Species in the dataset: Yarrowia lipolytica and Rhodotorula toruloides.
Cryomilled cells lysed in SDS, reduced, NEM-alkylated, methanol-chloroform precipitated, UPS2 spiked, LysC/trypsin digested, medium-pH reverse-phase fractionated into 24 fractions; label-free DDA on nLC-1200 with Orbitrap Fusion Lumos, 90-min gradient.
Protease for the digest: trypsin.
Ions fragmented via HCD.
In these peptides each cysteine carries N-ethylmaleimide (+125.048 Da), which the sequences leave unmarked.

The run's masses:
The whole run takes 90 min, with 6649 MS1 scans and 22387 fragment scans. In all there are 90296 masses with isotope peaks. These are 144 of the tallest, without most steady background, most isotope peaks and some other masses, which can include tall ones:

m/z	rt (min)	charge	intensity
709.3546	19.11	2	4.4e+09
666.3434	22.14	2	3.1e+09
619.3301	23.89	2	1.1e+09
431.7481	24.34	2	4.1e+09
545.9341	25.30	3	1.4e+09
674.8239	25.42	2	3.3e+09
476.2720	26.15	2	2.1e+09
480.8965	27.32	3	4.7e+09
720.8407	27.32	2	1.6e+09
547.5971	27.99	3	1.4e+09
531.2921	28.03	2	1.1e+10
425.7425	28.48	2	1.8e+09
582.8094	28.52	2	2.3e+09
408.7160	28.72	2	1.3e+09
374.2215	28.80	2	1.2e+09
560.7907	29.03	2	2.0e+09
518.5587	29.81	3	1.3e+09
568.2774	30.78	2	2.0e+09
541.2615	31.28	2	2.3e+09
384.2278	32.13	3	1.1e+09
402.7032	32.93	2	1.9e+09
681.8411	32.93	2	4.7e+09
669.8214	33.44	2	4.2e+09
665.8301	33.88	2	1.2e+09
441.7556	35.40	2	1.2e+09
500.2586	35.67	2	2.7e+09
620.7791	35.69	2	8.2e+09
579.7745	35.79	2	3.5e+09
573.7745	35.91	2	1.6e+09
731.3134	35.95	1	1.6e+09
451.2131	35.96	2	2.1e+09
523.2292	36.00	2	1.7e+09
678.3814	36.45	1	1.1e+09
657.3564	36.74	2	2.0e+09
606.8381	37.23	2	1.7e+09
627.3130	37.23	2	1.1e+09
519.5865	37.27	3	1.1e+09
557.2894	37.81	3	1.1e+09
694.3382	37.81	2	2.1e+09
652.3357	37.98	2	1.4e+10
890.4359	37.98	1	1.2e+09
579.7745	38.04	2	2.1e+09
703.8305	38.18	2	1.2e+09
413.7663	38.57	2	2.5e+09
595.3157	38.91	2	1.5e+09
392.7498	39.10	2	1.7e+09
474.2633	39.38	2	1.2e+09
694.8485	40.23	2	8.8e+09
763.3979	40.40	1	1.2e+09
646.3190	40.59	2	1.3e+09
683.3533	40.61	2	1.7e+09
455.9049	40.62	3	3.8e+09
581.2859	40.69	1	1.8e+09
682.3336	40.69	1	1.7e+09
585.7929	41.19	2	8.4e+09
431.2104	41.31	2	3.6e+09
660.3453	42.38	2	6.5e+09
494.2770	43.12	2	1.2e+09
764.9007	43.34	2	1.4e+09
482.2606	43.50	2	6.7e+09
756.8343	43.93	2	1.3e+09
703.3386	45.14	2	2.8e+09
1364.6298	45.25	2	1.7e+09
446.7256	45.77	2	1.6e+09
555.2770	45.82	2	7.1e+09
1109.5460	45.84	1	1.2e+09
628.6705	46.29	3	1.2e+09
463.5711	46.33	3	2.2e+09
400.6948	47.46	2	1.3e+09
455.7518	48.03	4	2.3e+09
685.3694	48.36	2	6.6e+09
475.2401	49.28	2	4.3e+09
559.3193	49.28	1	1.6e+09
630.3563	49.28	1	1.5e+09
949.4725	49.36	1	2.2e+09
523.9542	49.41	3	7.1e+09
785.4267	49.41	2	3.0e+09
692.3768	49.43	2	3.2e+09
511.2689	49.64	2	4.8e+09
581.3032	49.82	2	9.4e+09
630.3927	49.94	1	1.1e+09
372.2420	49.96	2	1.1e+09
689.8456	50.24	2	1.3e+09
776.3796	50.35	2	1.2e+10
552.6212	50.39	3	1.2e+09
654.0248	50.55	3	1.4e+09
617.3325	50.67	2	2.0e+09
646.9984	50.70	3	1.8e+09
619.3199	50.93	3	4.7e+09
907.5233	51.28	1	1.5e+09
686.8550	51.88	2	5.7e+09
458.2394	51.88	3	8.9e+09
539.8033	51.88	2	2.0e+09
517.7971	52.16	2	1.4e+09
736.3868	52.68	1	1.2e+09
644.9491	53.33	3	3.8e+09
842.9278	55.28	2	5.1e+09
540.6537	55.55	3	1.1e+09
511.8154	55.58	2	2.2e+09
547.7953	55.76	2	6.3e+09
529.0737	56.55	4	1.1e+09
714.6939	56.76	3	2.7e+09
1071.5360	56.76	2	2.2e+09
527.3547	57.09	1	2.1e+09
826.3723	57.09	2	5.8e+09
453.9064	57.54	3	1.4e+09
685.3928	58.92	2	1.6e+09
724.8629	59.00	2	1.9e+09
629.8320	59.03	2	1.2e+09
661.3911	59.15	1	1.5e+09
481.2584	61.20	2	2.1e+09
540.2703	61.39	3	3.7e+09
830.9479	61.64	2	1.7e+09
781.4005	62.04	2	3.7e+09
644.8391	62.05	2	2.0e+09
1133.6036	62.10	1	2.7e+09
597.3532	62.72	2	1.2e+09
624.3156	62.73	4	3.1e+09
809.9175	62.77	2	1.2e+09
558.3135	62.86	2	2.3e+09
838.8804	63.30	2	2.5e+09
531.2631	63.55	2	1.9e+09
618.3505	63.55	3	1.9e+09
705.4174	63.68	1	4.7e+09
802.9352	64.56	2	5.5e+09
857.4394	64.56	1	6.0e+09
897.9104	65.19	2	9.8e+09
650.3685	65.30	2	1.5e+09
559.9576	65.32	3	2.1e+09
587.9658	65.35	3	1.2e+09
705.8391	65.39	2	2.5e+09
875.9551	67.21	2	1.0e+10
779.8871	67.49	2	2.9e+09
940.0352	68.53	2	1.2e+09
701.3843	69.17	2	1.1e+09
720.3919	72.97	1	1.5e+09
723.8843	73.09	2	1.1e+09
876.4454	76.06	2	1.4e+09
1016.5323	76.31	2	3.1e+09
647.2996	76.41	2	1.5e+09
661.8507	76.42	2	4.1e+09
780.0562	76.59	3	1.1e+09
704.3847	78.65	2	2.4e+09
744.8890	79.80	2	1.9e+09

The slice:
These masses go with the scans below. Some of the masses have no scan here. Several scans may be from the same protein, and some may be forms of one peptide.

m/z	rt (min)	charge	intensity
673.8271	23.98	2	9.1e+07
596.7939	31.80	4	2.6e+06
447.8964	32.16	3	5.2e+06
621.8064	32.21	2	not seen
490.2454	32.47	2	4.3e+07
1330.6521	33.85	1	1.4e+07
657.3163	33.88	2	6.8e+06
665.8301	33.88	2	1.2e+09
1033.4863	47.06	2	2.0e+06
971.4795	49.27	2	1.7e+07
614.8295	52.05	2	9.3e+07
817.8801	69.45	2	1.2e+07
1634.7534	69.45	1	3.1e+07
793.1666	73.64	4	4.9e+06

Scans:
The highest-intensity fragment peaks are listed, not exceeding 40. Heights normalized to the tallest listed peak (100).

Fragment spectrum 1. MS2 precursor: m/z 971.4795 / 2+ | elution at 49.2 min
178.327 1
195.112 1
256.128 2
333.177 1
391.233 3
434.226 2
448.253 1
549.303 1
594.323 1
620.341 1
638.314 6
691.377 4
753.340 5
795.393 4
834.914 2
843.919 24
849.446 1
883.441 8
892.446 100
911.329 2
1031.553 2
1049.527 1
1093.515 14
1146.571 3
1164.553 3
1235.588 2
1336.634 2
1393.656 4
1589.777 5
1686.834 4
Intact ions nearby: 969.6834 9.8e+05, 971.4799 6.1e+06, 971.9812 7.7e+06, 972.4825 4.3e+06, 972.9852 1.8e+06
Ranking:
  SAPPPVGTAAPGSVDGFTGEK (0.99)
Ions assigned: 195.11 [int PP], 256.13 [b3], 333.18 [y3], 391.23 [int PPPV], 434.23 [y4], 448.25 [int PPPVG], 549.30 [b6], 638.31 [y6], 753.34 [y7], 795.39 [y17++], 834.91 [y18-H2O++], 843.92 [y18++], 849.45 [b10], 883.44 [y19-H2O++], 892.45 [y19++], 1093.52 [y11], 1164.55 [y12], 1235.59 [y13], 1336.63 [y14], 1393.66 [y15], 1589.78 [y17], 1686.83 [y18]

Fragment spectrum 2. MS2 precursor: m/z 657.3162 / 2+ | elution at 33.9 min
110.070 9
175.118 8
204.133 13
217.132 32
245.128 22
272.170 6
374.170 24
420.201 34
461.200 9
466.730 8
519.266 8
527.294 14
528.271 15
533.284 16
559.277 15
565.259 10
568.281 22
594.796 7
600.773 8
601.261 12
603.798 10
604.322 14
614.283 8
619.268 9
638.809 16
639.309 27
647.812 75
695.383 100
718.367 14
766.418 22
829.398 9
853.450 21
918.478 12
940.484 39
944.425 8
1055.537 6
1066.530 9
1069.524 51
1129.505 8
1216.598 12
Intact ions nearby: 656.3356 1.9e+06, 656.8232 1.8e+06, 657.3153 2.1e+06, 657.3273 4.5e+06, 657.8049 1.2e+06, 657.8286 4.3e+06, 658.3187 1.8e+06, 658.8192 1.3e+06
Ranking:
  LAGQDQ(-nh3)NAIGGMR (0.65)
  LAGQ(-nh3)DQNAIGGMR (0.05)
Ions assigned (best match): 175.12 [y1], 420.20 [y4], 533.28 [y5], 565.26 [y11++], 600.77 [y12++], 604.32 [y6], 718.37 [y7], 829.40 [y8], 944.43 [y9], 1129.51 [y11]

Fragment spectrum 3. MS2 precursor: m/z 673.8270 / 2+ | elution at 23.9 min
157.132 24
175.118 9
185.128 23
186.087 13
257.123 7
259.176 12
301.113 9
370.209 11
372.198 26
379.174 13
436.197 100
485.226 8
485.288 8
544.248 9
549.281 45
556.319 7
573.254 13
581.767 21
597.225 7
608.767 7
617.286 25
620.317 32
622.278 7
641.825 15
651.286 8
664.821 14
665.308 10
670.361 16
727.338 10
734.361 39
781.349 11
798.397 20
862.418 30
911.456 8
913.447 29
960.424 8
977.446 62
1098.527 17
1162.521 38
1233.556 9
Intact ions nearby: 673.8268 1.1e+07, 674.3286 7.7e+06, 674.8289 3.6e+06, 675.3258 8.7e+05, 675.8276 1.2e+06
Ranking:
  LAGQDQNAIGGM(ox)R (0.99)
Ions assigned: 157.13 [a2], 175.12 [y1], 185.13 [b2], 186.09 [int GQ], 257.12 [int AGQ], 301.11 [int GQD], 370.21 [b4], 372.20 [y4-CH4SO], 379.17 [y3], 436.20 [y4], 485.23 [b5], 544.25 [y10-H2O++], 549.28 [y5], 556.32 [y6-CH4SO], 573.25 [y11-NH3++], 581.77 [y11++], 608.77 [y12-NH3++], 617.29 [y12++], 620.32 [y6], 641.83 [p-CH4SO++], 664.82 [p-H2O++], 665.31 [p-NH3++], 670.36 [y7-CH4SO], 727.34 [b7], 734.36 [y7], 781.35 [b8-NH3], 862.42 [y8], 911.46 [b9], 913.45 [y9-CH4SO], 960.42 [y9-NH3], 977.45 [y9], 1098.53 [y11-CH4SO], 1162.52 [y11], 1233.56 [y12]

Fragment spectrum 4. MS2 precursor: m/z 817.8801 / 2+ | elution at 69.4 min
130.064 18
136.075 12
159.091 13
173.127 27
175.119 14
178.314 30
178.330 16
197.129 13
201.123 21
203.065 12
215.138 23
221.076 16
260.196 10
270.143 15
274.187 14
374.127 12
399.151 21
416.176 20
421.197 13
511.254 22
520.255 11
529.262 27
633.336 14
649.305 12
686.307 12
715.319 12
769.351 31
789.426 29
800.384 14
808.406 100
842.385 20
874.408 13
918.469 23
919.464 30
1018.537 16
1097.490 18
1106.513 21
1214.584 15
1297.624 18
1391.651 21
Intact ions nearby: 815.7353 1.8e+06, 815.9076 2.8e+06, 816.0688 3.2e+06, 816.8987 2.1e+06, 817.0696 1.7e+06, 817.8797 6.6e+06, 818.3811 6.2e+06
Ranking:
  QTGEIPSEWSVTVDS (0.90)
Ions assigned: 159.09 [Imm-W], 203.07 [y2-H2O], 221.08 [y2], 399.15 [b4-NH3], 416.18 [b4], 421.20 [y4], 511.25 [b5-H2O], 520.26 [y5], 529.26 [b5], 842.39 [b8], 1097.49 [b10-H2O], 1106.51 [y10], 1214.58 [b11], 1297.62 [b12-H2O]

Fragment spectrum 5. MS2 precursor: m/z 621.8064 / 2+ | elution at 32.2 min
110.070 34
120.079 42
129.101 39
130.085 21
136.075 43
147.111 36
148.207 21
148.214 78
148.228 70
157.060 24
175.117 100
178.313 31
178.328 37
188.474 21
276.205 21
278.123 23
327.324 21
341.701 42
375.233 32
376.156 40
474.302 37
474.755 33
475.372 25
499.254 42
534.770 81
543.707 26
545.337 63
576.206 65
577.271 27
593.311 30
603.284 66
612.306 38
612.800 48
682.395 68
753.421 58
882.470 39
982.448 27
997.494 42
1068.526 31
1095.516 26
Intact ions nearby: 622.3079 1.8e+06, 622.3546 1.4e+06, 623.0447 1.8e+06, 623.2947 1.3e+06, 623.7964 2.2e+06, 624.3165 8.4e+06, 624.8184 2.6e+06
Ranking:
  SSADEAHAVLSR (0.99)
Ions assigned: 110.07 [Imm-H], 157.06 [b2-H2O], 175.12 [y1], 341.70 [y6++], 375.23 [y3], 376.16 [b8-H2O++], 474.30 [y4], 499.25 [y9++], 534.77 [y10++], 545.34 [y5], 612.80 [p-H2O++], 682.40 [y6], 753.42 [y7], 882.47 [y8], 997.49 [y9], 1068.53 [y10]

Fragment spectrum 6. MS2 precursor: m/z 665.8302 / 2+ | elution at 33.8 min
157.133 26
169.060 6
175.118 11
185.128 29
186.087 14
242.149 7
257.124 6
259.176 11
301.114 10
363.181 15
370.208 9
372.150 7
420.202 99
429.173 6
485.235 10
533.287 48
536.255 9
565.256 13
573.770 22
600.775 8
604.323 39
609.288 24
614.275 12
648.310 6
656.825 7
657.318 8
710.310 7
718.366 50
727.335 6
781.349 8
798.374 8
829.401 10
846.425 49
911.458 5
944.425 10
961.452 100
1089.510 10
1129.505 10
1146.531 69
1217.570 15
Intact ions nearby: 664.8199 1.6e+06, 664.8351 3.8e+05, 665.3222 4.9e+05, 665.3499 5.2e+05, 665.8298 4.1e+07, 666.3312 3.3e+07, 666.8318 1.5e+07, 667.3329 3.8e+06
Compared with scan 3, this peptide measures about 15.99 Da lighter. The peaks in common include that scan's b2, b4, b5, b7, b9 and y1. Moved by the same mass: that scan's y3 to 363.18, y4 to 420.20, y5 to 533.29, y6 to 604.32, y7 to 718.37.
Ranking:
  LAGQDQNAIGGMR (0.99)
Ions assigned: 157.13 [a2], 175.12 [y1], 185.13 [b2], 186.09 [int GQ], 242.15 [b3], 257.12 [int AGQ], 301.11 [int GQD], 363.18 [y3], 370.21 [b4], 372.15 [int QDQ], 420.20 [y4], 429.17 [int GQDQ], 485.24 [b5], 533.29 [y5], 536.26 [y10-H2O++], 565.26 [y11-NH3++], 573.77 [y11++], 600.78 [y12-NH3++], 604.32 [y6], 609.29 [y12++], 656.83 [p-H2O++], 657.32 [p-NH3++], 710.31 [b7-NH3], 718.37 [y7], 727.34 [b7], 781.35 [b8-NH3], 798.37 [b8], 829.40 [y8-NH3], 846.43 [y8], 911.46 [b9], 944.43 [y9-NH3], 961.45 [y9], 1089.51 [y10], 1129.51 [y11-NH3], 1146.53 [y11], 1217.57 [y12]

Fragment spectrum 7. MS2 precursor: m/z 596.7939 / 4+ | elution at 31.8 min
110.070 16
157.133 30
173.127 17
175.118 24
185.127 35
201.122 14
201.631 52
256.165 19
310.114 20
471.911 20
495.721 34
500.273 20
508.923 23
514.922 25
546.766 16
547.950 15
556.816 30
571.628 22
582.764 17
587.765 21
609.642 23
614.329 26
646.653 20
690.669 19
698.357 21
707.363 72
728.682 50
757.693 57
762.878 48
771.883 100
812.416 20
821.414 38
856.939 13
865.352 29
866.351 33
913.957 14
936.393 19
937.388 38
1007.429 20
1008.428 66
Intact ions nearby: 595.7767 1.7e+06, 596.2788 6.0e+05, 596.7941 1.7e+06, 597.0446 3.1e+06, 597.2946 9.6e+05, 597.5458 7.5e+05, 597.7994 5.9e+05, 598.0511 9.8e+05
Ranking:
  LSNDQNAVEGEDLAGRPTDARR (0.99)
Ions assigned: 157.13 [int LA-CO], 173.13 [a2], 175.12 [y1], 185.13 [int LA], 201.12 [b2], 201.63 [y3++], 471.91 [y13+++], 500.27 [y9++], 514.92 [y14+++], 546.77 [y20++++], 547.95 [y15+++], 556.82 [y10++], 571.63 [y16+++], 609.64 [y17+++], 614.33 [y11++], 690.67 [y19+++], 698.36 [y6-NH3], 707.36 [y13++], 728.68 [y20+++], 757.69 [y21+++], 762.88 [y14-H2O++], 771.88 [y14++], 812.42 [y15-H2O++], 821.41 [y15++], 856.94 [y16++], 913.96 [y17++]

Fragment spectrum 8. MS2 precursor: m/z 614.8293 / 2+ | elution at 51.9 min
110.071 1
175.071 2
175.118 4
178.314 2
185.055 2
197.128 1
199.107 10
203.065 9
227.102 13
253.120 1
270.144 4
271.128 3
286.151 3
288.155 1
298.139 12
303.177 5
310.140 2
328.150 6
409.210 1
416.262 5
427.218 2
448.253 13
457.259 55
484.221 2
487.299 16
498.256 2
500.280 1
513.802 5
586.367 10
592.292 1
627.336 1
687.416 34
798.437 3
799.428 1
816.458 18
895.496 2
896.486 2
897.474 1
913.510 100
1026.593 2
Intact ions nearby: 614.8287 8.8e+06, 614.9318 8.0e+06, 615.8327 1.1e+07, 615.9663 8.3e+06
Ranking:
  N(deam)SLPETVAIQR (0.98)
Ions assigned: 175.07 [a2], 175.12 [y1], 185.06 [b2-H2O], 199.11 [int PE-CO], 203.07 [b2], 227.10 [int PE], 286.15 [y2-NH3], 288.16 [a3], 298.14 [b3-H2O], 303.18 [y2], 310.14 [int PET-H2O], 328.15 [int PET], 416.26 [y3], 427.22 [int SLPE], 448.25 [y8-H2O++], 457.26 [y8++], 487.30 [y4], 498.26 [int PETVA], 513.80 [y9++], 586.37 [y5], 687.42 [y6], 799.43 [y7-NH3], 816.46 [y7], 895.50 [y8-H2O], 896.49 [y8-NH3], 913.51 [y8], 1026.59 [y9]

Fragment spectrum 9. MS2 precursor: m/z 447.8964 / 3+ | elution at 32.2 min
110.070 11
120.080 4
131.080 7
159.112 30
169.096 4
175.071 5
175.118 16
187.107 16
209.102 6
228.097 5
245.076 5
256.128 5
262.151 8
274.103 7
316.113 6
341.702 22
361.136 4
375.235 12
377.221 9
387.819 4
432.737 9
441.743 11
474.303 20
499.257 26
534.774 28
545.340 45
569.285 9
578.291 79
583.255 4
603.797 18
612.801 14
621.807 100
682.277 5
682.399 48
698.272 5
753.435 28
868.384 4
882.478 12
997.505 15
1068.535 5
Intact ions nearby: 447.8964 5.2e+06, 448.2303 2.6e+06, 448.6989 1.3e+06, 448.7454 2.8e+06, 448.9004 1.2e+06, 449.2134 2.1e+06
Compared with scan 5, the neutral mass is about 99.07 Da heavier. Shared peaks include scan 5's y6, y6++, y7, y8, y9, y9++, y10 and y10++.
Ranking:
  VSSADEAHAVLSR (0.99)
Ions assigned: 110.07 [Imm-H], 159.11 [a2], 169.10 [b2-H2O], 175.07 [int SS], 175.12 [y1], 187.11 [b2], 209.10 [int AH], 245.08 [int DE], 256.13 [b3-H2O], 262.15 [y2], 274.10 [int SAD], 316.11 [int ADE], 341.70 [y6++], 361.14 [int SSAD], 375.24 [y3], 377.22 [y7++], 432.74 [y8-H2O++], 441.74 [y8++], 474.30 [y4], 499.26 [y9++], 534.77 [y10++], 545.34 [y5], 569.29 [y11-H2O++], 578.29 [y11++], 612.80 [y12-H2O++], 621.81 [y12++], 682.40 [y6], 753.44 [y7], 868.38 [b9], 882.48 [y8], 997.51 [y9], 1068.54 [y10]

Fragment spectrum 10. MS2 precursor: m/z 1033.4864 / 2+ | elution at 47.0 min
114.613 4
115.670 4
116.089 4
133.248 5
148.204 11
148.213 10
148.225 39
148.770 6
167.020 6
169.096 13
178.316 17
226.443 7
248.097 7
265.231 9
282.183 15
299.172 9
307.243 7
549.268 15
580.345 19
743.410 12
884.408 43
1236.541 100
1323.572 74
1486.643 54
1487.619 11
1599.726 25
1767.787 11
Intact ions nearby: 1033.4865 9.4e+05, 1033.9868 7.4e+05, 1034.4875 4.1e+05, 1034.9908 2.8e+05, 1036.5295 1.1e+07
Ranking:
  LGQPALYSPSSTAEDAESSR (0.90)
Ions assigned: 169.10 [int PA], 282.18 [int PAL], 299.17 [b3], 549.27 [y5], 580.35 [b6], 743.41 [b7], 884.41 [y17++], 1236.54 [y12], 1323.57 [y13], 1486.64 [y14], 1599.73 [y15], 1767.79 [y17]

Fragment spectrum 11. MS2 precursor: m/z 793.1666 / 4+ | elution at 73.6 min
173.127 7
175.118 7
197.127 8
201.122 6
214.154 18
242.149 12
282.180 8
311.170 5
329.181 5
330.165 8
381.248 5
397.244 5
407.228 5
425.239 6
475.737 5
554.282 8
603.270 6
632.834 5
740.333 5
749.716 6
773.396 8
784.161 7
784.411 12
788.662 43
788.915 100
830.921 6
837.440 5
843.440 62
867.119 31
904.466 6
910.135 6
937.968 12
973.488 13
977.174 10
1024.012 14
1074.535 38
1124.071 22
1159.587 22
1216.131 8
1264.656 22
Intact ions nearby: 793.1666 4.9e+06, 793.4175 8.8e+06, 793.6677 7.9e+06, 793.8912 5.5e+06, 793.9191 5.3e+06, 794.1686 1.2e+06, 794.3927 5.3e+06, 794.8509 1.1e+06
Ranking:
  QLSLEAPLAVTTAVDRPVSPSSPLHSPEDR (0.99)
Ions assigned: 173.13 [int LS-CO], 175.12 [y1], 197.13 [int PV], 201.12 [int LS], 214.15 [a2], 242.15 [b2], 282.18 [int APL], 311.17 [b3-H2O], 329.18 [b3], 330.17 [int SLE], 381.25 [int PLAV], 425.24 [b4-NH3], 475.74 [y8++], 554.28 [y15+++], 603.27 [y5], 740.33 [y6], 749.72 [y21+++], 773.40 [y22+++], 788.66 [p-H2O++++], 788.92 [p-NH3++++], 830.92 [y15++], 843.44 [y24+++], 867.12 [y25+++], 910.14 [y26+++], 937.97 [y17++], 973.49 [y18++], 1024.01 [y19++], 1074.54 [y20++], 1124.07 [y21++], 1159.59 [y22++], 1216.13 [y23++], 1264.66 [y24++]

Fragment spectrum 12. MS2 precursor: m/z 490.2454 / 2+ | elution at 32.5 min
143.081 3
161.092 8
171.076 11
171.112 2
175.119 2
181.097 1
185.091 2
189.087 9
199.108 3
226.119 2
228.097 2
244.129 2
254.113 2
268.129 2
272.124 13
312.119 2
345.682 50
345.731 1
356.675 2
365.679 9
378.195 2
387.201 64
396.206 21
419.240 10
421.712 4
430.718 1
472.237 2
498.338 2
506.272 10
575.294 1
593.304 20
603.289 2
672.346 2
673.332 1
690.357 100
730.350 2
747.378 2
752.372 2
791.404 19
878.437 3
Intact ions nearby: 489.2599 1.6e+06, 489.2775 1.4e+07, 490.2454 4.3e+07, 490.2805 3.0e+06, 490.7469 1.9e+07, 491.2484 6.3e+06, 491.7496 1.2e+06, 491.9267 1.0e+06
Ranking:
  TSTPSSPFR (0.99)
Ions assigned: 161.09 [a2], 171.08 [b2-H2O], 171.11 [int TP-CO], 175.12 [y1], 181.10 [int TP-H2O], 185.09 [int PS], 189.09 [b2], 199.11 [int TP], 272.12 [b3-H2O], 345.68 [y6++], 387.20 [y7-H2O++], 396.21 [y7++], 419.24 [y3], 430.72 [y8-H2O++], 506.27 [y4], 575.29 [y5-H2O], 593.30 [y5], 672.35 [y6-H2O], 673.33 [y6-NH3], 690.36 [y6], 791.40 [y7], 878.44 [y8]

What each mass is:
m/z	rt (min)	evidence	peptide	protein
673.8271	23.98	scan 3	LAGQDQNAIGGM(ox)R	Eukaryotic translation initiation factor 6 (A0A061B3S8)
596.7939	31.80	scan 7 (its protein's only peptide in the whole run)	LSNDQNAVEGEDLAGRPTDARR	Major facilitator superfamily domain-containing protein (A0A2S9ZXL2) (rests on one peptide)
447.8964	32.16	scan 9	VSSADEAHAVLSR	BY PROTMAP: gi|472581915|gb|EMS19623.1| kinesin family member 20/23 [Rhodosporidium toruloides NP11] gi|647394960|emb|CDR36196.1| RHTO0S01e16358g1_1 [Rhodosporidium toruloides] (A0A0K3C8F1)
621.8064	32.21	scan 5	SSADEAHAVLSR	BY PROTMAP: gi|472581915|gb|EMS19623.1| kinesin family member 20/23 [Rhodosporidium toruloides NP11] gi|647394960|emb|CDR36196.1| RHTO0S01e16358g1_1 [Rhodosporidium toruloides] (A0A0K3C8F1)
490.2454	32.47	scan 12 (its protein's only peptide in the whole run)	TSTPSSPFR	Uncharacterized protein (A0A0K3C9Z1) (rests on one peptide)
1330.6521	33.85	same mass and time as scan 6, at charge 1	LAGQDQNAIGGMR	Eukaryotic translation initiation factor 6 (A0A061B3S8)
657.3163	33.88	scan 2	LAGQDQ(-nh3)NAIGGMR (uncertain)	Eukaryotic translation initiation factor 6 (A0A061B3S8), if the peptide is right
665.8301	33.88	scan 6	LAGQDQNAIGGMR	Eukaryotic translation initiation factor 6 (A0A061B3S8)
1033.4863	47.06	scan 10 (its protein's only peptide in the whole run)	LGQPALYSPSSTAEDAESSR	BY PROTMAP: gi|342320765|gb|EGU12704.1| putative Uvb-resistance protein uvr8 [Rhodotorula glutinis ATCC 204091] (A0A0K3CBS2) (rests on one peptide)
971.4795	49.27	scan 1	SAPPPVGTAAPGSVDGFTGEK	branched-chain-amino-acid transaminase (A0A2T0A8C0)
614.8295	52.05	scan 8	N(deam)SLPETVAIQR	Eukaryotic translation initiation factor 6 (A0A061B3S8)
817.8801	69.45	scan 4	QTGEIPSEWSVTVDS	branched-chain-amino-acid transaminase (A0A2T0A8C0)
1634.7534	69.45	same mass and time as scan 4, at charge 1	QTGEIPSEWSVTVDS	branched-chain-amino-acid transaminase (A0A2T0A8C0)
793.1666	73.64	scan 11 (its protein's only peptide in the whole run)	QLSLEAPLAVTTAVDRPVSPSSPLHSPEDR	Calcium-channel protein CCH1 (A0A0K3CHL1) (rests on one peptide)

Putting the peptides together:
- Scans 1 and 4: 2 peptides of branched-chain-amino-acid transaminase (AAT19DRAFT_14610, A0A2T0A8C0). These scans cover residues 44-64 and 433-447 of its 447 residues.
- Scans 3, 6 and 8: 2 peptides of Eukaryotic translation initiation factor 6 (FGENESH: predicted gene_11.336, A0A061B3S8). These scans cover residues 87-97 and 225-237 of its 245 residues. Scan 2 may belong here too.
- Scans 5 and 9: 2 peptides of BY PROTMAP: gi|472581915|gb|EMS19623.1| kinesin family member 20/23 [Rhodosporidium toruloides NP11] gi|647394960|emb|CDR36196.1| RHTO0S01e16358g1_1 [Rhodosporidium toruloides] (FGENESH: predicted gene_1.748, A0A0K3C8F1). These scans cover residues 486-498 of its 1084 residues.